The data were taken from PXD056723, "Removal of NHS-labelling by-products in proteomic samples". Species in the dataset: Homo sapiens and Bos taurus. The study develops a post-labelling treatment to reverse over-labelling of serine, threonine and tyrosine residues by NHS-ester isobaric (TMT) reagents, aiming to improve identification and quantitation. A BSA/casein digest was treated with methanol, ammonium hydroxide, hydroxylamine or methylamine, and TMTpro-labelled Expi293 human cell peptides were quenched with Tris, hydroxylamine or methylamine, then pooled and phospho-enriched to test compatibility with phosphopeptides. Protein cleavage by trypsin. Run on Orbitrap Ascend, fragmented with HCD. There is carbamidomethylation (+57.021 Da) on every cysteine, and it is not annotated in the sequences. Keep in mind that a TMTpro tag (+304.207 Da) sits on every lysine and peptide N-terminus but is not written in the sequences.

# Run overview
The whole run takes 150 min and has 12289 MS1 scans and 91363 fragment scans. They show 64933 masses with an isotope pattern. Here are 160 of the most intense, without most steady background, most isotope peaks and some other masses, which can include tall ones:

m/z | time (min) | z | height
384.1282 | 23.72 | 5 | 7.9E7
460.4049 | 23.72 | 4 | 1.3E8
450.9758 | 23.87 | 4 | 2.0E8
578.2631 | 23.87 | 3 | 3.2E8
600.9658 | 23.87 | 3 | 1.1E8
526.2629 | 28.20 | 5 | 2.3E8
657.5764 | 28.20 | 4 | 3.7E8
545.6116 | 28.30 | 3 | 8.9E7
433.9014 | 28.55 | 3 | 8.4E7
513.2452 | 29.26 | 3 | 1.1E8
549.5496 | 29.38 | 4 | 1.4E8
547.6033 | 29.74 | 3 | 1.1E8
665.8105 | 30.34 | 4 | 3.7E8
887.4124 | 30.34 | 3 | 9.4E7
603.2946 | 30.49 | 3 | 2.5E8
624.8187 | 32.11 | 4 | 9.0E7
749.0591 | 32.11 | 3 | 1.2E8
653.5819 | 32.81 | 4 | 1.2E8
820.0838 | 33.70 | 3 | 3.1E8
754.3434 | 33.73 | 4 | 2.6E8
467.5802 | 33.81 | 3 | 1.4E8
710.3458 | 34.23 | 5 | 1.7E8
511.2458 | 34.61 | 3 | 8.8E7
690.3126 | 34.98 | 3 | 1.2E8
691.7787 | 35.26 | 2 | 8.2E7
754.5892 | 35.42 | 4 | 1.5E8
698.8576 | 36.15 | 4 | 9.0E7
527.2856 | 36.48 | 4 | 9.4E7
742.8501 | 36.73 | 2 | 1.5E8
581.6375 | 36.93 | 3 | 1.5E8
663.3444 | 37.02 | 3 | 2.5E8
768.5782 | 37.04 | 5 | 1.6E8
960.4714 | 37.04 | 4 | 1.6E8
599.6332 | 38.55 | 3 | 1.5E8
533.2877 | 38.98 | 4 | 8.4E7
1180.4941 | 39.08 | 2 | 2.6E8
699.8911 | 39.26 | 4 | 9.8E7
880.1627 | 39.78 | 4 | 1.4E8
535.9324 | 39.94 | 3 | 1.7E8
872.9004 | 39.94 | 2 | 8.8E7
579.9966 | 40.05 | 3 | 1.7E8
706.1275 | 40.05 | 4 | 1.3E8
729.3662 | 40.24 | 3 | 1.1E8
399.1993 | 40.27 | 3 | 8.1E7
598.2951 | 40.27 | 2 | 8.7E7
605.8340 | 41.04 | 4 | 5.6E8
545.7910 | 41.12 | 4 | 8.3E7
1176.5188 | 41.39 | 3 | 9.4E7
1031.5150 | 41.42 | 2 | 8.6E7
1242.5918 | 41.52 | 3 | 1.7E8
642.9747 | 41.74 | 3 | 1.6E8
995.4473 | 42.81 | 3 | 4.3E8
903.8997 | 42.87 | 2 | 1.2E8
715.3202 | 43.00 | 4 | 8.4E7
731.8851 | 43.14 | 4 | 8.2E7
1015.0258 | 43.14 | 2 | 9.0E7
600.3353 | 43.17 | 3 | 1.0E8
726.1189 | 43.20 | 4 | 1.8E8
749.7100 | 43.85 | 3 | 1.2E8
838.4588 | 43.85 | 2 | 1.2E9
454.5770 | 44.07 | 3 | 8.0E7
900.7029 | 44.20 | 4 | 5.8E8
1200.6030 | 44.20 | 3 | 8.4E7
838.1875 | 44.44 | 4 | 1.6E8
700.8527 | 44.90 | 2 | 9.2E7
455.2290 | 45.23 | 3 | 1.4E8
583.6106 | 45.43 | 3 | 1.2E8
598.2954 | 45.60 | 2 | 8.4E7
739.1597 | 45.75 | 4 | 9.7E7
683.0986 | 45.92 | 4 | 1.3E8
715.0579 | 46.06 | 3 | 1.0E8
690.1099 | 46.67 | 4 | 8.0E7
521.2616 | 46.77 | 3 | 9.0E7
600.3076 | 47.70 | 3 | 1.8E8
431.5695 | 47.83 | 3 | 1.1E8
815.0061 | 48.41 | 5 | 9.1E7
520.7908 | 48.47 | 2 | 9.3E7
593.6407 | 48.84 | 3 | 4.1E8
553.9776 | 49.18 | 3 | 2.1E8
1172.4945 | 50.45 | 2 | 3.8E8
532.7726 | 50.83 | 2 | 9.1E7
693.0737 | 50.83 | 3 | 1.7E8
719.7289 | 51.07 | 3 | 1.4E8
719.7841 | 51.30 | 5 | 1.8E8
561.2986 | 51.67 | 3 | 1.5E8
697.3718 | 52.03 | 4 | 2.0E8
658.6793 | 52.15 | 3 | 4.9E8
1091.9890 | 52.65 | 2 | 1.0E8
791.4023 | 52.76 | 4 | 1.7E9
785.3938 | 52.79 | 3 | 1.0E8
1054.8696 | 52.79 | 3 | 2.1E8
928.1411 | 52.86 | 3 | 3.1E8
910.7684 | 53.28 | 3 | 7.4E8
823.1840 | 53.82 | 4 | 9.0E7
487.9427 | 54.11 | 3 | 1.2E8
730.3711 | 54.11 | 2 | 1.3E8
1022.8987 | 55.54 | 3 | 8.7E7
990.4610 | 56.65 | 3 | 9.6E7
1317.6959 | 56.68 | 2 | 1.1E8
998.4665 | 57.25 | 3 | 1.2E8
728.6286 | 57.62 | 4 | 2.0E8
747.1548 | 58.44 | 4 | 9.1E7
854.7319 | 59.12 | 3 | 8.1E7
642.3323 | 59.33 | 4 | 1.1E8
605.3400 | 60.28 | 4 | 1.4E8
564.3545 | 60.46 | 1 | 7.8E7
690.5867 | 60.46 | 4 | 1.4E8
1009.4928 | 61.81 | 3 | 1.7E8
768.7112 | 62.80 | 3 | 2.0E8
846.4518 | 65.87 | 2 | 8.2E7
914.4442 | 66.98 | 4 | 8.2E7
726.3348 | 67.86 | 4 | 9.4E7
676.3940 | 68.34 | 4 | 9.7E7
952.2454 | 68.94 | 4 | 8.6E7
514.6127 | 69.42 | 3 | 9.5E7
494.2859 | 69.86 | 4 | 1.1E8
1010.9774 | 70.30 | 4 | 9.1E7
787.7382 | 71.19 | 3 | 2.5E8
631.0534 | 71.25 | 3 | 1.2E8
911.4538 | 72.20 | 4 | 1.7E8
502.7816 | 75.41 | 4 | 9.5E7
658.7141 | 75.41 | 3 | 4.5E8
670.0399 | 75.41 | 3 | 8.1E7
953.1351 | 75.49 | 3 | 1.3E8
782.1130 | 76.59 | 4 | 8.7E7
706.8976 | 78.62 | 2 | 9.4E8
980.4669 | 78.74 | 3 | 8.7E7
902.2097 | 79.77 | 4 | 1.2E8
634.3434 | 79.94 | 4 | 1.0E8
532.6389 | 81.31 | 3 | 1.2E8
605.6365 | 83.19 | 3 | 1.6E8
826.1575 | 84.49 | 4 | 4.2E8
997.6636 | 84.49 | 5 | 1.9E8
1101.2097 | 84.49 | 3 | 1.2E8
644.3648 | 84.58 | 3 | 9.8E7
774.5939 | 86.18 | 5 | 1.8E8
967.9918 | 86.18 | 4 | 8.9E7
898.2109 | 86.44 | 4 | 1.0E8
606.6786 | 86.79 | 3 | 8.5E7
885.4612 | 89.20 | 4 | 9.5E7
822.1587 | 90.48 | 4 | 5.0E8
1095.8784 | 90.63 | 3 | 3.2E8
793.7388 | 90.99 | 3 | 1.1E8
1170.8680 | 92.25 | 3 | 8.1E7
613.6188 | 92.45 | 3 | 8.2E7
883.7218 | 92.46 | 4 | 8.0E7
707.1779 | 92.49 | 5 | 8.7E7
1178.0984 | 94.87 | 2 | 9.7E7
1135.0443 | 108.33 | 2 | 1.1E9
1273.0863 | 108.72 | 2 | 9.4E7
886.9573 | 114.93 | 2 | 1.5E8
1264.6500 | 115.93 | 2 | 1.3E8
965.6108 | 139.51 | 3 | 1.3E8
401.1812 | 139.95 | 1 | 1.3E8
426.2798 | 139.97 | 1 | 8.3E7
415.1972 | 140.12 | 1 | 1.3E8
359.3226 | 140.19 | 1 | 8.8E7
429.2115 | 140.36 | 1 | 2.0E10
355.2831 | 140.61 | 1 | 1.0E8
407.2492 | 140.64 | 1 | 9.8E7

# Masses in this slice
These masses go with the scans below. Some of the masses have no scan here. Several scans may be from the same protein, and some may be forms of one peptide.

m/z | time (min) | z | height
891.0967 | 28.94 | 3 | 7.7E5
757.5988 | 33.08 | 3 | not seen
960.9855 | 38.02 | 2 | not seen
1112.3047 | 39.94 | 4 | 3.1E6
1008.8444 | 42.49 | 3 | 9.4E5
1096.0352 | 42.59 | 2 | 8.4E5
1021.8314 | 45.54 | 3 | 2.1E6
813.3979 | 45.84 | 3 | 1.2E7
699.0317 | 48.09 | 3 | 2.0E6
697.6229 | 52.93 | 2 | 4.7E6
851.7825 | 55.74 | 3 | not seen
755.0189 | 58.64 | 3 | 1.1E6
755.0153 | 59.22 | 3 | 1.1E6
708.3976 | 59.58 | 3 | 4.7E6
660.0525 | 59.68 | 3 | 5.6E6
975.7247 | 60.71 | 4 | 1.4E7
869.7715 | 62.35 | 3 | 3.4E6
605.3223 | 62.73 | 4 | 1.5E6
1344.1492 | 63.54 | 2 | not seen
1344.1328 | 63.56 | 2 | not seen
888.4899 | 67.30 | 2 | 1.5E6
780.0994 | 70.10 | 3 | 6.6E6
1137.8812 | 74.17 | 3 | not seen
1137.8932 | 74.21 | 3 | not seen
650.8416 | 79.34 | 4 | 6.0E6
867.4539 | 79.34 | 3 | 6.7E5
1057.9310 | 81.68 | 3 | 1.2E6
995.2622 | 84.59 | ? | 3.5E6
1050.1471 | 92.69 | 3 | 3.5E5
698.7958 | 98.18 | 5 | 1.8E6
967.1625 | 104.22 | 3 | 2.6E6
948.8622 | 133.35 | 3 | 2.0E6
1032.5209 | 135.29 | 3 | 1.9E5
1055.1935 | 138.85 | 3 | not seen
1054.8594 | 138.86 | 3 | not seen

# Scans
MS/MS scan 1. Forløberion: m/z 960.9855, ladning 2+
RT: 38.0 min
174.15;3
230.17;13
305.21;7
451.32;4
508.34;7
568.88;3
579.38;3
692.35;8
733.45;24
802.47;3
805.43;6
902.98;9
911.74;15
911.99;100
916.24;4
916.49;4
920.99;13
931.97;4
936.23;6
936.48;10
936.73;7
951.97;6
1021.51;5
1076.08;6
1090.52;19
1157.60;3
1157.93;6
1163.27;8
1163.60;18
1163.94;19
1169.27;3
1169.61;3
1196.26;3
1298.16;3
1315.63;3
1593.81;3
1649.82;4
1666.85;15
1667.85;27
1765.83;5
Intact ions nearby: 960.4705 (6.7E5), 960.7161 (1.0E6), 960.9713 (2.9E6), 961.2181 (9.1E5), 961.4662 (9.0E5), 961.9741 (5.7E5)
Explained peaks:
* 451.32 = y1 +K
* 508.34 = y2 +G
* 579.38 = y3 +A
* 733.45 = y5 +PG
* 692.35 = b4
* 805.43 = b5 +L
* 1021.51 = b7 +SE
* 802.47 = y6-H3PO4
* 1090.52 = b8-H3PO4
* 1315.63 = b11-H3PO4
* 911.99 = precursor-H3PO4²⁺
* 951.97 = precursor-H2O²⁺
* 305.21 = tag ion
Proposed peptides:
- SNGELSES(ph)PGAGK 0.90

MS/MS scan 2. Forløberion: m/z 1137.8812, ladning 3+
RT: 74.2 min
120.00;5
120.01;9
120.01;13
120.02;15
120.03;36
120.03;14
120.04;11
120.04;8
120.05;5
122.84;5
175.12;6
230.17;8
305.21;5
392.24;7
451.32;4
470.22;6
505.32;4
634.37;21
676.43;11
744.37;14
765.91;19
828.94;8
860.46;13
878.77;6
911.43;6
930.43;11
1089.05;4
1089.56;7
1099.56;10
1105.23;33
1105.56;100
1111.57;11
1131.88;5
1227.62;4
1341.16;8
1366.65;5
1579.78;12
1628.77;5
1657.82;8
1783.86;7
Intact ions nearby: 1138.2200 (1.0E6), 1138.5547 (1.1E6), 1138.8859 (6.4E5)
Explained peaks:
* 175.12 = y1 +R
* 744.37 = y6
* 930.43 = y8 +GE
* 765.91 = y11²⁺ +PAK
* 392.24 = b1 +S
* 505.32 = b2 +L
* 634.37 = b3 +E
* 860.46 = b5 +PE
* 1657.82 = b12
* 828.94 = y13-H3PO4²⁺
* 1227.62 = y20-H3PO4²⁺
* 1783.86 = b14-H3PO4
* 1105.23 = precursor-H3PO4³⁺
* 1131.88 = precursor-H2O³⁺
* 305.21 = tag ion
* 1105.56 = precursor-H3PO4³⁺+i
Proposed peptides:
- SLEPEPQQSLEDGS(ph)PAKGEPSQAWR 0.90

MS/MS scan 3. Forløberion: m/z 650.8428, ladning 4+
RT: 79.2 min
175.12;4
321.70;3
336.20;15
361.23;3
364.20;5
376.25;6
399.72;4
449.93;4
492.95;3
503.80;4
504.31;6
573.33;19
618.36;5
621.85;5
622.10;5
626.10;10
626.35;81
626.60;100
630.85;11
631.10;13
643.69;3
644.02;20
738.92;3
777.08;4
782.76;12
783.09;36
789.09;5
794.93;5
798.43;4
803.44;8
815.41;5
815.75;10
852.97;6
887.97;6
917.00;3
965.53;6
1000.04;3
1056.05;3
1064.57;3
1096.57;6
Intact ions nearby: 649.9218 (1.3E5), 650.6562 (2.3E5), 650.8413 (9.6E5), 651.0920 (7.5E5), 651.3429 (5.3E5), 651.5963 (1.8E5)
Explained peaks:
* 175.12 = y1 +R
* 361.23 = y3²⁺ +NK
* 503.80 = y5²⁺ +RE
* 336.20 = y5³⁺
* 449.93 = y8³⁺ +ILD
* 738.92 = y9²⁺ +E
* 492.95 = y9³⁺
* 803.44 = y10²⁺ +E
* 852.97 = y11²⁺ +V
* 917.00 = y13²⁺ +GA
* 965.53 = y14²⁺ +P
* 644.02 = y14³⁺
* 376.25 = b1 +A
* 504.31 = b2 +Q
* 794.93 = y10-NH3²⁺
* 1000.04 = y15-H3PO4²⁺
* 573.33 = b3-H3PO4
* 798.43 = b6-H3PO4
* 626.35 = precursor-H3PO4⁴⁺
* 626.60 = precursor-H3PO4⁴⁺+i
Proposed peptides:
- AQS(ph)PGAVEEILDRENKR 0.99

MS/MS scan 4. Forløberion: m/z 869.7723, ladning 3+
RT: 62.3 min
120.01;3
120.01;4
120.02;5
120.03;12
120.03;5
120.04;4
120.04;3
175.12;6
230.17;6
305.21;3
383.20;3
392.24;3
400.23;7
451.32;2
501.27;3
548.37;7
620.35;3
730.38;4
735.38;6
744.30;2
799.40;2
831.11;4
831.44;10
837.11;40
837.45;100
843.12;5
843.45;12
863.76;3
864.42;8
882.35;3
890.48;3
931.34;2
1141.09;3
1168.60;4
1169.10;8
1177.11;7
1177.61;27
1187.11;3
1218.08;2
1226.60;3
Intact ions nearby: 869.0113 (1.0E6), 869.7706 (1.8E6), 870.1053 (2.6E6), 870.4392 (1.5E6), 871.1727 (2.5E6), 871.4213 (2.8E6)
Explained peaks:
* 175.12 = y1 +R
* 400.23 = y3 +PQ
* 501.27 = y4 +T
* 730.38 = y7 +GTA
* 392.24 = b1 +S
* 620.35 = b3 +ID
* 735.38 = b4 +D
* 864.42 = b5 +E
* 383.20 = y3-NH3
* 799.40 = y8-H3PO4
* 890.48 = b11-H3PO4²⁺
* 837.11 = precursor-H3PO4³⁺
* 863.76 = precursor-H2O³⁺
* 305.21 = tag ion
* 837.45 = precursor-H3PO4³⁺+i
Proposed peptides:
- SIDDEITEAKS(ph)GTATPQR 0.85
- SIDDEIT(ph)EAKSGTATPQR 0.10

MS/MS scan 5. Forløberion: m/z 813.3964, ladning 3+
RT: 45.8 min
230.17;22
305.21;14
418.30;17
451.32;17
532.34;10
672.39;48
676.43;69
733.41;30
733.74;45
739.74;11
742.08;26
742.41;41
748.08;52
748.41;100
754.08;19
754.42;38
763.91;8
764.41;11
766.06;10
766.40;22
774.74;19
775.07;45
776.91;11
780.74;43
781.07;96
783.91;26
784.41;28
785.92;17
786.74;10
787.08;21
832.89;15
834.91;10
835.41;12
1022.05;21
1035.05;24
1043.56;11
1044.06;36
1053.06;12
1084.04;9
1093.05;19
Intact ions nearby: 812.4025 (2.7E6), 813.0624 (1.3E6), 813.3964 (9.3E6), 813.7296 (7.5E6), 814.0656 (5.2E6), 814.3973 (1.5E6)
Explained peaks:
* 451.32 = y1 +K
* 676.43 = y4 +PGA
* 834.91 = y13²⁺
* 418.30 = b1 +L
* 532.34 = b2 +N
* 785.92 = y13-H3PO4²⁺
* 672.39 = b4-H3PO4
* 832.89 = b13-H3PO4²⁺
* 780.74 = precursor-H3PO4³⁺
* 305.21 = tag ion
* 781.07 = precursor-H3PO4³⁺+i
* 835.41 = y13²⁺+i
Proposed peptides:
- LNAS(ph)PAAREEATS(ph)PGAK 0.85
- LNAS(ph)PAAREEAT(ph)SPGAK 0.05

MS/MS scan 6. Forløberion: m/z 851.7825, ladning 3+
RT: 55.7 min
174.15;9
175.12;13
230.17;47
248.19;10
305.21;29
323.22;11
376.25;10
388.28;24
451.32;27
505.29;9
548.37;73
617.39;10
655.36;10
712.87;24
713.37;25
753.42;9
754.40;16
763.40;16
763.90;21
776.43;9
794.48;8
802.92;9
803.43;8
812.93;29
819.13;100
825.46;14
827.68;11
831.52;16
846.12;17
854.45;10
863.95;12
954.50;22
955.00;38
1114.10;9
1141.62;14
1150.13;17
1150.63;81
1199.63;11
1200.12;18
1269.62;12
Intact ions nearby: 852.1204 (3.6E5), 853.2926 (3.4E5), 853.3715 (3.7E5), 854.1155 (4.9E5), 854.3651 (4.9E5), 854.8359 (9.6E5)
Explained peaks:
* 451.32 = y1 +K
* 548.37 = y2 +P
* 376.25 = b1 +A
* 505.29 = b2 +E
* 655.36 = b6²⁺
* 712.87 = b7²⁺ +D
* 763.40 = b8²⁺ +T
* 812.93 = b9²⁺ +V
* 617.39 = y3-H3PO4
* 831.52 = y5-H3PO4
* 754.40 = b8-H2O²⁺
* 854.45 = b10-H2O²⁺
* 954.50 = b12-H3PO4²⁺
* 819.13 = precursor-H3PO4³⁺
* 846.12 = precursor-NH3³⁺
* 305.21 = tag ion
* 713.37 = b7²⁺+i
* 763.90 = b8²⁺+i
* 955.00 = b12-H3PO4²⁺+i
Proposed peptides:
- AEEKENDTVTIS(ph)PK 0.95

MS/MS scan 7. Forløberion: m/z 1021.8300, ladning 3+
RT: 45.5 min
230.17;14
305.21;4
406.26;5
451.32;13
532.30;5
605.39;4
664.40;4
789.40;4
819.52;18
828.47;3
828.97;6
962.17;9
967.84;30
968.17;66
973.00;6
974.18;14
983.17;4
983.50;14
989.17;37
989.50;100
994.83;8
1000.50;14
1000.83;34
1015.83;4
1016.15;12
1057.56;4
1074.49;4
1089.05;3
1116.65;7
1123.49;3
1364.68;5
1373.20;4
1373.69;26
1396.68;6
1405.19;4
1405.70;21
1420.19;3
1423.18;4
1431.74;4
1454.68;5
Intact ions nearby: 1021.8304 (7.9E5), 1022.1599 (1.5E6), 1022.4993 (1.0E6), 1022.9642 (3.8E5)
Explained peaks:
* 451.32 = y1 +K
* 819.52 = y5
* 1116.65 = y8 +PAE
* 828.47 = y14²⁺
* 1089.05 = y19²⁺
* 406.26 = b1 +T
* 532.30 = b3-H3PO4
* 789.40 = b5-H3PO4
* 989.17 = precursor-H3PO4³⁺
* 1000.50 = precursor-CH4SO³⁺
* 1015.83 = precursor-H2O³⁺
* 1016.15 = precursor-NH3³⁺
* 305.21 = tag ion
* 828.97 = y14²⁺+i
* 989.50 = precursor-H3PO4³⁺+i
* 1000.83 = precursor-CH4SO³⁺+i
Proposed peptides:
- TGS(ph)QEGTSM(ox)EGSRPAAPAEPGTLK 0.90

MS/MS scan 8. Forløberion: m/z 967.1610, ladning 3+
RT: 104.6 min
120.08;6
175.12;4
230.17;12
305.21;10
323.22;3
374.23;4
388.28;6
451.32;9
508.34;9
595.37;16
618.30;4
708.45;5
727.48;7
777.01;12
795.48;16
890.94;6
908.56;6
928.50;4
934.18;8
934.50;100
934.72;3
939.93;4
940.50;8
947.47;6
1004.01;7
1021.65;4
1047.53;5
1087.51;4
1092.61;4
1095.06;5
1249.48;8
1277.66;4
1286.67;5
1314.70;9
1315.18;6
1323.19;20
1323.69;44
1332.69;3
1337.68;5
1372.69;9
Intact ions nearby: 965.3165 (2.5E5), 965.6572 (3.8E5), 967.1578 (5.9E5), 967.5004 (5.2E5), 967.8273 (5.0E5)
Explained peaks:
* 451.32 = y1 +K
* 508.34 = y2 +G
* 595.37 = y3 +S
* 708.45 = y4 +I
* 795.48 = y5 +S
* 908.56 = y6 +L
* 1021.65 = y7 +L
* 727.48 = y8²⁺ +K
* 777.01 = y9²⁺ +V
* 1092.61 = y14²⁺
* 939.93 = b10²⁺
* 618.30 = b3-H3PO4
* 1249.48 = b8-H3PO4
* 890.94 = b10-H3PO4²⁺
* 947.47 = b11-H3PO4²⁺
* 1004.01 = b12-H3PO4²⁺
* 1047.53 = b13-H3PO4²⁺
* 1087.51 = b13-H2O²⁺
* 934.50 = precursor-H3PO4³⁺
* 305.21 = tag ion
Proposed peptides:
- S(ph)EDEEEEDVKLLSISGK 0.99

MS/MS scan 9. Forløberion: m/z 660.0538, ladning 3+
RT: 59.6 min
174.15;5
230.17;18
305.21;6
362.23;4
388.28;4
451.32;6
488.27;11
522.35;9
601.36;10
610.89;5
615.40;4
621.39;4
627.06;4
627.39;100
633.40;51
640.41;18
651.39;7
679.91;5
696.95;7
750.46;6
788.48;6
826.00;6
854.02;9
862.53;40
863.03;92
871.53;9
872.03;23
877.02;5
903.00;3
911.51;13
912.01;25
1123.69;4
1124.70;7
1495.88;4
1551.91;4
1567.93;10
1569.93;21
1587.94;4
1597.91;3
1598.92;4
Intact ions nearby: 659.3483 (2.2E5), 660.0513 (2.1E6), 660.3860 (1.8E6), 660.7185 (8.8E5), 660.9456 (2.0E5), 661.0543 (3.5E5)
Explained peaks:
* 451.32 = y1 +K
* 522.35 = y2 +A
* 651.39 = y3 +E
* 750.46 = y4 +V
* 640.41 = y6²⁺ +PK
* 696.95 = y7²⁺ +L
* 362.23 = b1 +G
* 488.27 = b3-H3PO4
* 601.36 = b4-H3PO4
* 615.40 = b7-H3PO4²⁺
* 679.91 = b8-H3PO4²⁺
* 627.39 = precursor-H3PO4³⁺
* 305.21 = tag ion
Proposed peptides:
- GGS(ph)LPKVEAK 0.99

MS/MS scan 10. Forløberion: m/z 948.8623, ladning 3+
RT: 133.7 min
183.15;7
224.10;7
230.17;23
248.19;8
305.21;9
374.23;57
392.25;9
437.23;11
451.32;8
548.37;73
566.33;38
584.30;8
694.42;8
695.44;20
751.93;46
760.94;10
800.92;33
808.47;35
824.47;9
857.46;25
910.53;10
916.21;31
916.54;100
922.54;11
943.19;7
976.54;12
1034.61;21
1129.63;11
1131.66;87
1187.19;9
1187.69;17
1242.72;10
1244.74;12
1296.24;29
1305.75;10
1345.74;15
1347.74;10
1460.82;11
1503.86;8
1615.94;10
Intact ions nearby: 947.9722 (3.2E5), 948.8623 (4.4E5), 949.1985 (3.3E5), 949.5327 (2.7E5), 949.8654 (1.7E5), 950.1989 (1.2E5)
Explained peaks:
* 451.32 = y1 +K
* 548.37 = y2 +P
* 695.44 = y3 +F
* 824.47 = y4 +E
* 1034.61 = y6 +PL
* 1131.66 = y7 +P
* 566.33 = y7²⁺
* 1244.74 = y8 +I
* 1187.19 = y15²⁺
* 800.92 = b8²⁺
* 857.46 = b9²⁺ +I
* 694.42 = b7-H3PO4²⁺
* 751.93 = b8-H3PO4²⁺
* 1615.94 = b9-H3PO4
* 808.47 = b9-H3PO4²⁺
* 916.21 = precursor-H3PO4³⁺
* 943.19 = precursor-NH3³⁺
* 437.23 = internal-PPLE
* 584.30 = internal-PPLEF
* 305.21 = tag ion
* 1187.69 = y15²⁺+i
Proposed peptides:
- S(ph)PILEEKDIPPLEFPK 0.99

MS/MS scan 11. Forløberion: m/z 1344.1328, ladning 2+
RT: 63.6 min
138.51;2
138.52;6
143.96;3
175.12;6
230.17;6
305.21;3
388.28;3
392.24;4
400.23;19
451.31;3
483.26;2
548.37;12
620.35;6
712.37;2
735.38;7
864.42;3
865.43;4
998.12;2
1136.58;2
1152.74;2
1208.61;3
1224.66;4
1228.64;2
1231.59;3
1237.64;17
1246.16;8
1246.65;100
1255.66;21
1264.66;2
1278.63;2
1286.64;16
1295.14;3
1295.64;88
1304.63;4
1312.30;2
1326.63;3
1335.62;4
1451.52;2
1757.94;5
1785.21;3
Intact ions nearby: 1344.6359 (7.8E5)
Relative to scan 4, this peptide measures about 79.96 Da heavier. The peaks in common include that scan's b1, b3, b4, b5, y1 and y3.
Explained peaks:
* 175.12 = y1 +R
* 400.23 = y3 +PQ
* 392.24 = b1 +S
* 620.35 = b3 +ID
* 735.38 = b4 +D
* 864.42 = b5 +E
* 1278.63 = b9
* 483.26 = y4-H3PO4
* 712.37 = y7-H3PO4
* 1295.14 = precursor-H3PO4²⁺
* 1335.62 = precursor-NH3²⁺
* 305.21 = tag ion
Proposed peptides:
- SIDDEITEAKS(ph)GTAT(ph)PQR 0.90

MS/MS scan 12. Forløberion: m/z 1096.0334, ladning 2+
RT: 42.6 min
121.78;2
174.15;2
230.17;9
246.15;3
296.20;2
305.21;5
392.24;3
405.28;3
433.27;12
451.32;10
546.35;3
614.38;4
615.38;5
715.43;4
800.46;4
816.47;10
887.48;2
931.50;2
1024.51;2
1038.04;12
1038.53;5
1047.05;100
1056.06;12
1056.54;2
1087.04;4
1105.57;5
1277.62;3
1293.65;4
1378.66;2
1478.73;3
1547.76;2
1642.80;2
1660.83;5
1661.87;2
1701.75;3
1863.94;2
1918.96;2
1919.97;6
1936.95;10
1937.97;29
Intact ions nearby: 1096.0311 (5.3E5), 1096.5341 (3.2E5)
Explained peaks:
* 451.32 = y1 +K
* 614.38 = y2 +Y
* 715.43 = y3 +T
* 816.47 = y4 +T
* 931.50 = y5 +D
* 1105.57 = y7 +SS
* 1293.65 = y9 +ST
* 1478.73 = y11 +GQ
* 433.27 = b1 +Q
* 546.35 = b2 +L
* 1547.76 = y12-H3PO4
* 1660.83 = y13-H3PO4
* 615.38 = b3-H3PO4
* 800.46 = b5-H3PO4
* 887.48 = b6-H3PO4
* 1277.62 = b10-H3PO4
* 1378.66 = b11-H3PO4
* 1642.80 = b13-H3PO4
* 405.28 = a1
* 1047.05 = precursor-H3PO4²⁺
* 1087.04 = precursor-H2O²⁺
* 305.21 = tag ion
Proposed peptides:
- QLS(ph)GQSTSSDTTYK 0.99

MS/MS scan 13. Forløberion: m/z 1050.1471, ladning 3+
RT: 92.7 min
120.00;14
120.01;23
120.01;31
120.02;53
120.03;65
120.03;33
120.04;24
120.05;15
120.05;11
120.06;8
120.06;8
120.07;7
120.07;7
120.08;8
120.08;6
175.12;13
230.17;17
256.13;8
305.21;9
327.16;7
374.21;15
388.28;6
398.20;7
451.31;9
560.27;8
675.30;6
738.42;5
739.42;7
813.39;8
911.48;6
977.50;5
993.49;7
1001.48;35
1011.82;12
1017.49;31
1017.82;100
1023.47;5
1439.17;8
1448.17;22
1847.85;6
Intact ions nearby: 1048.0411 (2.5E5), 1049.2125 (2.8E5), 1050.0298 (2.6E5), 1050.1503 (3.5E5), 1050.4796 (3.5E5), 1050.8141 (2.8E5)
Explained peaks:
* 175.12 = y1 +R
* 374.21 = y4 +AAG
* 560.27 = y6 +AD
* 675.30 = y7 +D
* 813.39 = b4
* 1017.49 = precursor-H3PO4³⁺
* 120.08 = imm F
* 305.21 = tag ion
* 1017.82 = precursor-H3PO4³⁺+i
Proposed peptides:
- YTEDLEFKIS(ph)DEEADDADAAGR 0.60

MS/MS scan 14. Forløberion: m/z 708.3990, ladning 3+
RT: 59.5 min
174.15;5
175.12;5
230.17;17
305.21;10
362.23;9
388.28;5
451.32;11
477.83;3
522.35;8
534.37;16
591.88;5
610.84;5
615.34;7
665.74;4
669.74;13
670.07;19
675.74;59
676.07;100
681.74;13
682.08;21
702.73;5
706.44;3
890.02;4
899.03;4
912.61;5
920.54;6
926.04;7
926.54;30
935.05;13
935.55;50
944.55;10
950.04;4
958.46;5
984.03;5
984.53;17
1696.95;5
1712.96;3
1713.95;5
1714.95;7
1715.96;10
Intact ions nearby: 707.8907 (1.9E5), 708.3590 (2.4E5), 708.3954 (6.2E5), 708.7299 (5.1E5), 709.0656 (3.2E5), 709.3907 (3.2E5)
Explained peaks:
* 451.32 = y1 +K
* 522.35 = y2 +A
* 477.83 = y3²⁺ +K
* 534.37 = y4²⁺ +I
* 591.88 = y5²⁺ +D
* 362.23 = b1 +G
* 615.34 = b4-H3PO4
* 958.46 = b7-H3PO4
* 675.74 = precursor-H3PO4³⁺
* 305.21 = tag ion
* 676.07 = precursor-H3PO4³⁺+i
Proposed peptides:
- GPSS(ph)VEDIKAK 0.50
- GPS(ph)SVEDIKAK 0.45

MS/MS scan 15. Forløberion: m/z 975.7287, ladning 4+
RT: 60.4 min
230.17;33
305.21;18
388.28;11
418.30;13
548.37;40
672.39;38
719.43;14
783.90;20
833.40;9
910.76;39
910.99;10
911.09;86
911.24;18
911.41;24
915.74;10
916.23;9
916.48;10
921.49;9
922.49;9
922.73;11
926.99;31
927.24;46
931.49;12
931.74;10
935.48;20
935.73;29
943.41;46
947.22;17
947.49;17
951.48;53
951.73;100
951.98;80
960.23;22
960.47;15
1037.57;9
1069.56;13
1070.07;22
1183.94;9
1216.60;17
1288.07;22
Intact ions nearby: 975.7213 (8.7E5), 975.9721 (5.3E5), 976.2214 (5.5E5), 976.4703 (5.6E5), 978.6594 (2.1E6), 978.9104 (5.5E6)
Explained peaks:
* 548.37 = y2 +PK
* 719.43 = y4 +GN
* 921.49 = y6 +SD
* 1069.56 = y15²⁺
* 418.30 = b1 +L
* 1037.57 = y15-CH4SO²⁺
* 672.39 = b4-H3PO4
* 305.21 = tag ion
* 922.49 = y6+i
* 1070.07 = y15²⁺+i
Proposed peptides:
- LNAS(ph)PAAREEATS(ph)PGAKDM(ox)PLSSDGNPK 0.55

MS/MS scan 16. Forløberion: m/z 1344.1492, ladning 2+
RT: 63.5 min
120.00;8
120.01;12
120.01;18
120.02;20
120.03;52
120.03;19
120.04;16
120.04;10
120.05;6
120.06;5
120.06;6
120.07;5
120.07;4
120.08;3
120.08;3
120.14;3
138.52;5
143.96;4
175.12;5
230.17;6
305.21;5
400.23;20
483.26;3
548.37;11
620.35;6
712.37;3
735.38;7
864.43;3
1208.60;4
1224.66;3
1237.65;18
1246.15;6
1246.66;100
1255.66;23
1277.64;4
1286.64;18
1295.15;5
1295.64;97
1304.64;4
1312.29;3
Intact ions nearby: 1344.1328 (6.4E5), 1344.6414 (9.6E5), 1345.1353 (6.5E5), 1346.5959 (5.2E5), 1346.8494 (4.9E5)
Same precursor as scan 11 and at about the same time. Recurring here: that scan's b3, b4, b5, y1 and y3.
Explained peaks:
* 175.12 = y1 +R
* 400.23 = y3 +PQ
* 620.35 = b3 +SID
* 735.38 = b4 +D
* 864.43 = b5 +E
* 483.26 = y4-H3PO4
* 712.37 = y7-H3PO4
* 1295.15 = precursor-H3PO4²⁺
* 305.21 = tag ion
Proposed peptides:
- SIDDEITEAKS(ph)GTAT(ph)PQR 0.55
- SIDDEIT(ph)EAKSGTAT(ph)PQR 0.25

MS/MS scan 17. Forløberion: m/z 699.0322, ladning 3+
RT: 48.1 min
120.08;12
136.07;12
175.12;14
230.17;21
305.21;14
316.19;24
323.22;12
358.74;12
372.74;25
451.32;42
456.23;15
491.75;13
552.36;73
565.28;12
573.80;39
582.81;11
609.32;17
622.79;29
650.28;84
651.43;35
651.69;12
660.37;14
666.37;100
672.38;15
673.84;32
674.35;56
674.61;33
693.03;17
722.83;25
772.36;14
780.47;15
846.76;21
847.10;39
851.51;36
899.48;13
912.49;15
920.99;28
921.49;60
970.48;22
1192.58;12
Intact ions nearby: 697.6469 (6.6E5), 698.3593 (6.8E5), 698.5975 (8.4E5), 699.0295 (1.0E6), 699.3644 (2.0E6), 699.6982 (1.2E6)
Explained peaks:
* 451.32 = y1 +K
* 552.36 = y2 +T
* 651.43 = y3 +V
* 780.47 = y4 +E
* 851.51 = y5 +A
* 565.28 = b7²⁺
* 622.79 = b8²⁺ +D
* 722.83 = b10²⁺ +AE
* 772.36 = b11²⁺ +V
* 316.19 = b3-H3PO4²⁺
* 372.74 = b4-H3PO4²⁺
* 456.23 = b5-H2O²⁺
* 491.75 = b6-H2O²⁺
* 573.80 = b8-H3PO4²⁺
* 609.32 = b9-H3PO4²⁺
* 673.84 = b10-H3PO4²⁺
* 666.37 = precursor-H3PO4³⁺
* 693.03 = precursor-H2O³⁺
* 305.21 = tag ion
Proposed peptides:
- RTS(ph)LSAEDAEVTK 0.80
- RT(ph)SLSAEDAEVTK 0.15

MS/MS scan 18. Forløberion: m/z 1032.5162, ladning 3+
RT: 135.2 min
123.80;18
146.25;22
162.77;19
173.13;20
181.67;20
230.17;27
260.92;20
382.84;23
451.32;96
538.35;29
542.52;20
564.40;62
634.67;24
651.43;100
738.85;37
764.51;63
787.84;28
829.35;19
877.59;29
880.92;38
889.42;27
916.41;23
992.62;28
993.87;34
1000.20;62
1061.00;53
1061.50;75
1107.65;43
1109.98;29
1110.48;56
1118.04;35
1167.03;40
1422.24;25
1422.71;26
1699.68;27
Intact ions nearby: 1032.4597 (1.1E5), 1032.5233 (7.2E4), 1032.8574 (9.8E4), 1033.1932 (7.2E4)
Explained peaks:
* 451.32 = y1 +K
* 564.40 = y2 +L
* 651.43 = y3 +S
* 764.51 = y4 +L
* 877.59 = y5 +I
* 992.62 = y6 +D
* 1107.65 = y7 +D
* 787.84 = b13²⁺
* 1109.98 = b19²⁺
* 738.85 = b13-H3PO4²⁺
* 829.35 = b14-H2O²⁺
* 889.42 = b16-H3PO4²⁺
* 1061.00 = b19-H3PO4²⁺
* 1061.50 = b19-H3PO4²⁺+i
* 1110.48 = b19²⁺+i
Proposed peptides:
- RSASSNS(ph)AEAGGDTVTLDDILSLK 0.30
- RSASS(ph)NSAEAGGDTVTLDDILSLK 0.20
- RSAS(ph)SNSAEAGGDTVTLDDILSLK 0.20
- RS(ph)ASSNSAEAGGDTVTLDDILSLK 0.15

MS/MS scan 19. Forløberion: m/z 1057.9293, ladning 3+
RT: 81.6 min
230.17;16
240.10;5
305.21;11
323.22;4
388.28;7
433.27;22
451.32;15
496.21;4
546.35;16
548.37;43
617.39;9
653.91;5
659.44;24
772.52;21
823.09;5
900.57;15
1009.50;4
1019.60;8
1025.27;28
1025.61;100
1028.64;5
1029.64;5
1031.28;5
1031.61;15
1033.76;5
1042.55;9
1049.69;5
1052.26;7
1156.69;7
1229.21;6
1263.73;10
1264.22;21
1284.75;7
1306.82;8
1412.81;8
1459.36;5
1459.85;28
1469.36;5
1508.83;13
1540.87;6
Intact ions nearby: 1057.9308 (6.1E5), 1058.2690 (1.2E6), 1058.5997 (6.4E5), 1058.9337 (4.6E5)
Explained peaks:
* 451.32 = y1 +K
* 548.37 = y2 +P
* 433.27 = b1 +Q
* 546.35 = b2 +L
* 659.44 = b3 +L
* 772.52 = b4 +L
* 900.57 = b5 +Q
* 1028.64 = b6 +Q
* 1156.69 = b7 +Q
* 1284.75 = b8 +Q
* 1412.81 = b9 +Q
* 1540.87 = b10 +Q
* 1229.21 = b16²⁺
* 617.39 = y3-H3PO4
* 1049.69 = y4-H3PO4
* 1306.82 = y7-H3PO4
* 653.91 = y7-H3PO4²⁺
* 1263.73 = b17-H3PO4²⁺
* 1025.27 = precursor-H3PO4³⁺
* 1052.26 = precursor-NH3³⁺
* 305.21 = tag ion
* 1029.64 = b6+i
Proposed peptides:
- QLLLQQQQQQQVSGLKS(ph)PK 0.99

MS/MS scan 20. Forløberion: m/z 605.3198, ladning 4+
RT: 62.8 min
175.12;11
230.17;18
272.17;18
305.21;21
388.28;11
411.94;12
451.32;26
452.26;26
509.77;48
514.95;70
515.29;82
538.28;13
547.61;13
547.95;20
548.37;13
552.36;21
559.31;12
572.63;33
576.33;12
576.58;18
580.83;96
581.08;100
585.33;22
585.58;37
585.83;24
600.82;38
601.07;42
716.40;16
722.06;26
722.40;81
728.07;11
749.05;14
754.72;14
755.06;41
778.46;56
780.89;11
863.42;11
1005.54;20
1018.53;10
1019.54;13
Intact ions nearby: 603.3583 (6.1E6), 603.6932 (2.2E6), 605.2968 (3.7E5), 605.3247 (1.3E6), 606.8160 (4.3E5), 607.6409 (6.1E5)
Explained peaks:
* 451.32 = y1 +K
* 552.36 = y2 +T
* 778.46 = y4 +PE
* 452.26 = b5²⁺
* 1018.53 = b6 +D
* 509.77 = b6²⁺
* 559.31 = b7²⁺ +V
* 547.61 = b11³⁺
* 580.83 = precursor-H3PO4⁴⁺
* 600.82 = precursor-H2O⁴⁺
* 601.07 = precursor-NH3⁴⁺
* 305.21 = tag ion
* 547.95 = b11³⁺+i
* 581.08 = precursor-H3PO4⁴⁺+i
* 1019.54 = b6+i
Proposed peptides:
- DRVLDDVSIRS(ph)PETK 0.80
- DRVLDDVS(ph)IRSPETK 0.05

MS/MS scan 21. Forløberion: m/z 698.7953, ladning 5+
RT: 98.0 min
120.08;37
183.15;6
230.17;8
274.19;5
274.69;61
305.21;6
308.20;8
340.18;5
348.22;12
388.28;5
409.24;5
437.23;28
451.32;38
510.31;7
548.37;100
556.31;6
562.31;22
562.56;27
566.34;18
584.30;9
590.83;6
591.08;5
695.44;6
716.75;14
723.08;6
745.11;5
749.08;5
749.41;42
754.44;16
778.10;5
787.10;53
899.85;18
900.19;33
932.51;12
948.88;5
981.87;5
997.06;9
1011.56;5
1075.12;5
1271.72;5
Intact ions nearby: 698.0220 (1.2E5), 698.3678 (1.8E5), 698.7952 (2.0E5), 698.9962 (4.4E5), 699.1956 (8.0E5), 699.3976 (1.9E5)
Compared with scan 10, the neutral mass is about 645.38 Da heavier. The peaks in common include scan 10's y1, y2, y3 and y7²⁺.
Explained peaks:
* 451.32 = y1 +K
* 548.37 = y2 +P
* 274.69 = y2²⁺
* 695.44 = y3 +F
* 348.22 = y3²⁺
* 566.34 = y7²⁺
* 749.41 = b13³⁺
* 787.10 = b14³⁺ +I
* 932.51 = b18³⁺
* 510.31 = b6-H3PO4²⁺
* 308.20 = internal-IPP
* 340.18 = internal-PLE
* 437.23 = internal-PPLE
* 584.30 = internal-PPLEF
* 120.08 = imm F
* 305.21 = tag ion
Proposed peptides:
- VHRPRS(ph)PILEEKDIPPLEFPK 0.90

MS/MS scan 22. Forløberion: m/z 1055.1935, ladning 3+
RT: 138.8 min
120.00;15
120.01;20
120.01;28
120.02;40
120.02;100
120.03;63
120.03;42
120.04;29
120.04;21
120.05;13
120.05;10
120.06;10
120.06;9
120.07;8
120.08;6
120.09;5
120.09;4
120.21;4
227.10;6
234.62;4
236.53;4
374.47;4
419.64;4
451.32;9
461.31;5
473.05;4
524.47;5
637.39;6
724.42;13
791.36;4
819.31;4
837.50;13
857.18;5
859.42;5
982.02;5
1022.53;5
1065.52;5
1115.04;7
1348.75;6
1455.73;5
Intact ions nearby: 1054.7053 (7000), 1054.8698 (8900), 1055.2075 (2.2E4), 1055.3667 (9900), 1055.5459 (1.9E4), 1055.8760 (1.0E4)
Explained peaks:
* 451.32 = y1 +K
* 637.39 = y2 +W
* 724.42 = y3 +S
* 837.50 = y4 +L
* 1348.75 = y8
* 461.31 = b1 +R
Proposed peptides:
- RPSTSSASGQWS(ph)PTPEWVLSWK at M+1 0.45
- RPSTSSASGQWSPT(ph)PEWVLSWK at M+1 0.20
- RPSTSSAS(ph)GQWSPTPEWVLSWK at M+1 0.05
- RPSTSS(ph)ASGQWSPTPEWVLSWK at M+1 0.05

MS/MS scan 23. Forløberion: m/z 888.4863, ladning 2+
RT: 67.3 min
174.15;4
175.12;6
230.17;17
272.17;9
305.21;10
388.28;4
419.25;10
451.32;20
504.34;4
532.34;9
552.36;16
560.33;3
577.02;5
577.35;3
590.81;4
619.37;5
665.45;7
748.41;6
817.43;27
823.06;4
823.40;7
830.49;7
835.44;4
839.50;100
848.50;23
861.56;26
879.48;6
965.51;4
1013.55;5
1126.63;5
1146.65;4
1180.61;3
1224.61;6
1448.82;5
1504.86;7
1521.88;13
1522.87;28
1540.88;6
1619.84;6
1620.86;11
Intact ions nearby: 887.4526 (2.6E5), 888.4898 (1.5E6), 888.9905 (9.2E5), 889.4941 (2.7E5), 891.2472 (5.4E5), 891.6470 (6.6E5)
Explained peaks:
* 451.32 = y1 +K
* 552.36 = y2 +T
* 665.45 = y3 +I
* 861.56 = y5 +PV
* 419.25 = b1 +N
* 532.34 = b2 +L
* 619.37 = b3 +S
* 748.41 = b4 +E
* 1224.61 = b8
* 1146.65 = y8-H3PO4
* 817.43 = b5-H3PO4
* 1013.55 = b7-H3PO4
* 1126.63 = b8-H3PO4
* 504.34 = a2
* 839.50 = precursor-H3PO4²⁺
* 879.48 = precursor-H2O²⁺
* 305.21 = tag ion
Proposed peptides:
- NLSES(ph)PVITK 0.99

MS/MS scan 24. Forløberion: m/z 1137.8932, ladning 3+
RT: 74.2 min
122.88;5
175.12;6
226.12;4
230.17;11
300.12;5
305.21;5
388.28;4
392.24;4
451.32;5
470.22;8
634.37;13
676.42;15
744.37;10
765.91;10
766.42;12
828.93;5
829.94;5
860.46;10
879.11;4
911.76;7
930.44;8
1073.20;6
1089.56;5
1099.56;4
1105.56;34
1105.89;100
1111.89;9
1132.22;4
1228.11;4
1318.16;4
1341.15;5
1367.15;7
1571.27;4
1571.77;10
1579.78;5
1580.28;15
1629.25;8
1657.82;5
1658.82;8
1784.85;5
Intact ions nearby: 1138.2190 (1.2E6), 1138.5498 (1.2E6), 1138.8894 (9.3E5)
The same precursor as scan 2 and at about the same time. Recurring here: that scan's b1, b3, b5, b12, y1, y6, y8 and y11²⁺.
Explained peaks:
* 175.12 = y1 +R
* 744.37 = y6
* 930.44 = y8 +GE
* 765.91 = y11²⁺ +PAK
* 392.24 = b1 +S
* 634.37 = b3 +LE
* 860.46 = b5 +PE
* 1657.82 = b12
* 828.93 = y13-H3PO4²⁺
* 1132.22 = precursor-NH3³⁺
* 305.21 = tag ion
* 766.42 = y11²⁺+i
* 1658.82 = b12+i
Proposed peptides:
- SLEPEPQQSLEDGS(ph)PAKGEPSQAWR 0.90

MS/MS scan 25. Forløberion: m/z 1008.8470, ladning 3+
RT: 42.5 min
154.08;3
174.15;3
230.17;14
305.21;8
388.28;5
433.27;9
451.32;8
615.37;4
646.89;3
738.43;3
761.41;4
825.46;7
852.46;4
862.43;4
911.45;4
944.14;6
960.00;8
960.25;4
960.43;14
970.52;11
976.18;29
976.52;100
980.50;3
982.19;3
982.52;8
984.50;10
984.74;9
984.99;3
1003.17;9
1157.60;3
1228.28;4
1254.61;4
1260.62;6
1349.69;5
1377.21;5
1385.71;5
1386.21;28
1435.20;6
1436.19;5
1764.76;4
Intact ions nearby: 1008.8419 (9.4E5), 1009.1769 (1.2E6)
Explained peaks:
* 451.32 = y1 +K
* 738.43 = y4 +ASE
* 852.46 = y6 +GG
* 825.46 = y10²⁺
* 433.27 = b1 +Q
* 615.37 = b3-H3PO4
* 976.18 = precursor-H3PO4³⁺
* 1003.17 = precursor-NH3³⁺
* 305.21 = tag ion
Proposed peptides:
- QLS(ph)GQSTSSDTTYKGGASEK 0.45
- QLSGQS(ph)TSSDTTYKGGASEK 0.15
- QLSGQSTS(ph)SDTTYKGGASEK 0.10
- QLSGQSTSS(ph)DTTYKGGASEK 0.10

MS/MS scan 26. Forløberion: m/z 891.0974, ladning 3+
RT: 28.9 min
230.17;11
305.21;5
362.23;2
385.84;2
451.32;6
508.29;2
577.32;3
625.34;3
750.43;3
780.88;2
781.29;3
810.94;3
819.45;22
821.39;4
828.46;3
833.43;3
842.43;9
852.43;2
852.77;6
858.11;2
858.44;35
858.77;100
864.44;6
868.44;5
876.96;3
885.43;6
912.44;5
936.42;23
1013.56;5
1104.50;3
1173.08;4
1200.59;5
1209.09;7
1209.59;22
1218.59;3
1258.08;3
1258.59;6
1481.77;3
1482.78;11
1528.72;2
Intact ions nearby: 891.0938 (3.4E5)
Explained peaks:
* 451.32 = y1 +K
* 750.43 = y5
* 868.44 = y14²⁺
* 362.23 = b1 +G
* 577.32 = b3 +SQ
* 821.39 = b5 +ED
* 936.42 = b6 +D
* 1104.50 = b8 +PA
* 780.88 = b12²⁺
* 819.45 = y6-H3PO4
* 1013.56 = y8-H3PO4
* 876.96 = y15-H3PO4²⁺
* 1258.59 = b10-H2O
* 912.44 = b15-H3PO4²⁺
* 858.44 = precursor-H3PO4³⁺
* 885.43 = precursor-NH3³⁺
* 625.34 = internal-PAATQR
* 305.21 = tag ion
* 858.77 = precursor-H3PO4³⁺+i
Proposed peptides:
- GSQEDDPAATQRPPS(ph)NGGAK 0.85
- GSQEDDPAAT(ph)QRPPSNGGAK 0.05

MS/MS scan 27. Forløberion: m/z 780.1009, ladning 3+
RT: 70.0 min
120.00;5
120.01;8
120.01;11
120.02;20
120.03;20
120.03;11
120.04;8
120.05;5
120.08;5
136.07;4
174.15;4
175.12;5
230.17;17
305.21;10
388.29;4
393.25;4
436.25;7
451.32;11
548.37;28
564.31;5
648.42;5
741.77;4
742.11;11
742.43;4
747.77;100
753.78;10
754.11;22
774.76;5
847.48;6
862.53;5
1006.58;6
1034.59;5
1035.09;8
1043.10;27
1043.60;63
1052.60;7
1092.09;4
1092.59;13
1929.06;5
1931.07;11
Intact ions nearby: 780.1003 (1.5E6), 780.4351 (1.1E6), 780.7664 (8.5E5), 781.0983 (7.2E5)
Explained peaks:
* 451.32 = y1 +K
* 548.37 = y2 +P
* 862.53 = y6
* 436.25 = b1 +M
* 564.31 = b2 +Q
* 305.21 = tag ion
Proposed peptides:
- MQAS(ph)IEKGGSLPK 0.90

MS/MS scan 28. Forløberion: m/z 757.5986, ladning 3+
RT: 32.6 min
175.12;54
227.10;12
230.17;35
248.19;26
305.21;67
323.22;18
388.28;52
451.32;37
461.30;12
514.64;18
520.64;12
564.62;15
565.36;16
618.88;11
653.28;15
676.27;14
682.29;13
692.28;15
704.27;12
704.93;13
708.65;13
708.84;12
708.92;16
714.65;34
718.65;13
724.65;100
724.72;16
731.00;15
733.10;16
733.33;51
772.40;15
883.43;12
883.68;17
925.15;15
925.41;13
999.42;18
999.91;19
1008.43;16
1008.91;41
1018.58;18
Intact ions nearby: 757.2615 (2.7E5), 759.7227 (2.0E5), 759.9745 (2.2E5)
Explained peaks: -
Proposed peptides: not identified

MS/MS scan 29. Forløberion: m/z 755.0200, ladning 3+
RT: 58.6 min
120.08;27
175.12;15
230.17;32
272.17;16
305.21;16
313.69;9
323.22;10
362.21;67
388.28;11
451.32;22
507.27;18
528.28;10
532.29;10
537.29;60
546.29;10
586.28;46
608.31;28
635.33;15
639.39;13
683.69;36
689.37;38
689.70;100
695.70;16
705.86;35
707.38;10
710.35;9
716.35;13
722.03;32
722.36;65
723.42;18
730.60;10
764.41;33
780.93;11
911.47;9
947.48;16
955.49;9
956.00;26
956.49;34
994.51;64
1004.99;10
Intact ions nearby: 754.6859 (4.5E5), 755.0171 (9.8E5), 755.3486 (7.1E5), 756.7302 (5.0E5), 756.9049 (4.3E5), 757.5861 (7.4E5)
Explained peaks:
* 175.12 = y1 +R
* 272.17 = y2 +P
* 313.69 = y5²⁺ +PTR
* 723.42 = y6 +P
* 362.21 = y6²⁺
* 586.28 = y10²⁺
* 608.31 = b3 +STD
* 707.38 = b4 +V
* 764.41 = b5 +G
* 911.47 = b6 +F
* 537.29 = y10-H3PO4²⁺
* 689.37 = b4-H2O
* 994.51 = b7-H3PO4
* 722.36 = precursor-H3PO4³⁺
* 120.08 = imm F
* 305.21 = tag ion
Proposed peptides:
- STDVGFT(ph)PPSS(ph)PPTRPR 0.80
- SDTVGFT(ph)PPSS(ph)PPTRPR 0.10
- STDVGFT(ph)PPS(ph)SPPTRPR 0.05

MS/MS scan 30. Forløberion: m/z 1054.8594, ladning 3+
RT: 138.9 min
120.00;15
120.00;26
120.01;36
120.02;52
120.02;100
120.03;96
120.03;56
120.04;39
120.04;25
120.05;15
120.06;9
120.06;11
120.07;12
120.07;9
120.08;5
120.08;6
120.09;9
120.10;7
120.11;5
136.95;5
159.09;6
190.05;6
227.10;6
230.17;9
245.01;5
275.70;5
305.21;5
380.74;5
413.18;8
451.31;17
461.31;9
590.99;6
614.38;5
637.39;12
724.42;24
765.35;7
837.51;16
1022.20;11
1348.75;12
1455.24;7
Explained peaks:
* 451.31 = y1 +K
* 637.39 = y2 +W
* 724.42 = y3 +S
* 837.51 = y4 +L
* 1348.75 = y8
* 461.31 = b1 +R
* 765.35 = b11²⁺
* 1022.20 = precursor-H3PO4³⁺
* 159.09 = imm W
* 305.21 = tag ion
Proposed peptides:
- RPSTSSAS(ph)GQWSPTPEWVLSWK 0.20
- RPSTSS(ph)ASGQWSPTPEWVLSWK 0.15
- RPSTSSASGQWS(ph)PTPEWVLSWK 0.15
- RPSTS(ph)SASGQWSPTPEWVLSWK 0.15

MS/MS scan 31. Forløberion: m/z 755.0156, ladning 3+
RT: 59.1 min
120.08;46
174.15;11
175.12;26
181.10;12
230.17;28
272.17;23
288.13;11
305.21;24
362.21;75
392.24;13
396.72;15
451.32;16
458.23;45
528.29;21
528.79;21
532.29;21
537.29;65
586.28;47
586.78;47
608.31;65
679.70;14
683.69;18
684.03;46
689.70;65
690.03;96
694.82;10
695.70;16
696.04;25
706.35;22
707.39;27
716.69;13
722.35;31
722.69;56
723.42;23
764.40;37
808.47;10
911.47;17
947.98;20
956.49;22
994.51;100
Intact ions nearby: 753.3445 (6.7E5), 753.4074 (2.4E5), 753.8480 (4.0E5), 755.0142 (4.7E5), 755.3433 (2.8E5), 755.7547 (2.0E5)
Explained peaks:
* 175.12 = y1 +R
* 272.17 = y2 +P
* 723.42 = y6
* 362.21 = y6²⁺
* 586.28 = y10²⁺
* 392.24 = b1 +S
* 608.31 = b3 +TD
* 707.39 = b4 +V
* 764.40 = b5 +G
* 911.47 = b6 +F
* 396.72 = y7-H3PO4²⁺
* 537.29 = y10-H3PO4²⁺
* 994.51 = b7-H3PO4
* 722.35 = precursor-H3PO4³⁺
* 120.08 = imm F
* 305.21 = tag ion
* 586.78 = y10²⁺+i
* 722.69 = precursor-H3PO4³⁺+i
Proposed peptides:
- STDVGFT(ph)PPSS(ph)PPTRPR 0.95

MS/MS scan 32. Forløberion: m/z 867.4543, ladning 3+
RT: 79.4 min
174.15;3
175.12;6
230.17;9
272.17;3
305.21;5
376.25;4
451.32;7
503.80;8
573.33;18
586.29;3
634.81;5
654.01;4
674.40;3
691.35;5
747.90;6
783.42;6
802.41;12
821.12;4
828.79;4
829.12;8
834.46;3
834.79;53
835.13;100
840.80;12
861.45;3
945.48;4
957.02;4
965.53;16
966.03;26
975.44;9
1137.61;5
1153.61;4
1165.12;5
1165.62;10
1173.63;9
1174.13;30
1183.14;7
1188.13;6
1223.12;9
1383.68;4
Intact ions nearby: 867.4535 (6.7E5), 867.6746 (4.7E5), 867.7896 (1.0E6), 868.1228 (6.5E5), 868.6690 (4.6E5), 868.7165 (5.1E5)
Same neutral mass as scan 3, at another charge and at about the same time. Recurring here: that scan's b1, y1, y5²⁺ and y14²⁺.
Explained peaks:
* 175.12 = y1 +R
* 503.80 = y5²⁺
* 674.40 = y8²⁺ +ILD
* 965.53 = y14²⁺
* 376.25 = b1 +A
* 957.02 = y14-NH3²⁺
* 573.33 = b3-H3PO4
* 834.79 = precursor-H3PO4³⁺
* 861.45 = precursor-H2O³⁺
* 305.21 = tag ion
* 835.13 = precursor-H3PO4³⁺+i
* 966.03 = y14²⁺+i
Proposed peptides:
- AQS(ph)PGAVEEILDRENKR 0.90

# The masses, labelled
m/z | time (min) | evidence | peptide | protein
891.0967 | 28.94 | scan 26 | GSQEDDPAATQRPPS(ph)NGGAK (site uncertain) | TCF20
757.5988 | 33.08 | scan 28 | unknown | -
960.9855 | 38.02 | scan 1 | SNGELSES(ph)PGAGK | BPTF
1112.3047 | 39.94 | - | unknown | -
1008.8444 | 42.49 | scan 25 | QLS(ph)GQSTSSDTTYKGGASEK (only a guess) | TCF20, if the peptide is right
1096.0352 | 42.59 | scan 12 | QLS(ph)GQSTSSDTTYK | TCF20
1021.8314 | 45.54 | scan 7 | TGS(ph)QEGTSM(ox)EGSRPAAPAEPGTLK | HID1
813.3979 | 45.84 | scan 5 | LNAS(ph)PAAREEATS(ph)PGAK (site uncertain) | TCF20
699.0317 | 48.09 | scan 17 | RTS(ph)LSAEDAEVTK (site uncertain) | CHD7
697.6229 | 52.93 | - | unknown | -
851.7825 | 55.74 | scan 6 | AEEKENDTVTIS(ph)PK | TCF20
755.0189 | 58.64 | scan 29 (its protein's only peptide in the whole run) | STDVGFT(ph)PPSS(ph)PPTRPR (site uncertain) | KIF21B (rests on one peptide)
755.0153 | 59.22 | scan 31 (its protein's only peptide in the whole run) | STDVGFT(ph)PPSS(ph)PPTRPR | KIF21B (rests on one peptide)
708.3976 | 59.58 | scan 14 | GPSS(ph)VEDIKAK (site uncertain) | NPM1
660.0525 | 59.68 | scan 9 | GGS(ph)LPKVEAK | NPM1
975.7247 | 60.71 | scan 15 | LNAS(ph)PAAREEATS(ph)PGAKDM(ox)PLSSDGNPK (uncertain) | TCF20, if the peptide is right
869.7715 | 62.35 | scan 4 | SIDDEITEAKS(ph)GTATPQR (site uncertain) | PRKAA1
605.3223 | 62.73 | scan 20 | DRVLDDVSIRS(ph)PETK (site uncertain) | BPTF
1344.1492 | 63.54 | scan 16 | SIDDEITEAKS(ph)GTAT(ph)PQR (site uncertain) | PRKAA1
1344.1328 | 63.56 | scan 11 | SIDDEITEAKS(ph)GTAT(ph)PQR | PRKAA1
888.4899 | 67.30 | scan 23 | NLSES(ph)PVITK | BPTF
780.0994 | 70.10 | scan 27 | MQAS(ph)IEKGGSLPK | NPM1
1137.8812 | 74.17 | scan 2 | SLEPEPQQSLEDGS(ph)PAKGEPSQAWR | HID1
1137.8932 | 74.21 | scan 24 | SLEPEPQQSLEDGS(ph)PAKGEPSQAWR | HID1
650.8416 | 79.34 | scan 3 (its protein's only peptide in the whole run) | AQS(ph)PGAVEEILDRENKR | BET1L (rests on one peptide)
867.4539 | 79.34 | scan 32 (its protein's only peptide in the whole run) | AQS(ph)PGAVEEILDRENKR | BET1L (rests on one peptide)
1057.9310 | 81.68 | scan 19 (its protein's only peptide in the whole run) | QLLLQQQQQQQVSGLKS(ph)PK | FOXP1 (rests on one peptide)
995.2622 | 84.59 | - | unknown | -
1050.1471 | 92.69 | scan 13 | YTEDLEFKIS(ph)DEEADDADAAGR (uncertain) | CHD7, if the peptide is right
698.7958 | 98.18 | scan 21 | VHRPRS(ph)PILEEKDIPPLEFPK | BPTF
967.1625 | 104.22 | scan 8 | S(ph)EDEEEEDVKLLSISGK | NPM1
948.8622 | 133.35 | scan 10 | S(ph)PILEEKDIPPLEFPK | BPTF
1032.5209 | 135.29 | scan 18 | RSASSNS(ph)AEAGGDTVTLDDILSLK (site uncertain) | TCF20
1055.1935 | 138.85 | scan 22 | RPSTSSASGQWS(ph)PTPEWVLSWK at M+1 (only a guess) | HID1, if the peptide is right
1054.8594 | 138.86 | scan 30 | RPSTSSAS(ph)GQWSPTPEWVLSWK (only a guess) | HID1, if the peptide is right

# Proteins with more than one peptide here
- Scans 1, 10, 20, 21 and 23: 5 peptides of Nucleosome-remodeling factor subunit BPTF (BPTF, Q12830). These scans cover residues 211-231, 756-768, 1227-1236 and 1290-1304 of its 3046 residues.
- Scans 2, 7 and 24: 2 peptides of Protein HID1 (HID1, Q8IV36). These scans cover residues 591-614 and 640-664 of its 788 residues. Scans 22 and 30 may belong here too.
- Scans 5, 6, 12, 18 and 26: 5 peptides of Transcription factor 20 (TCF20, Q9UGU0). These scans cover residues 536-549, 571-587, 626-645, 1366-1389 and 1511-1524 of its 1960 residues. Scans 15 and 25 may belong here too.
- Scans 8, 9, 14 and 27: 4 peptides of Nucleophosmin (NPM1, P06748). These scans cover residues 125-141 and 240-267 of its 294 residues.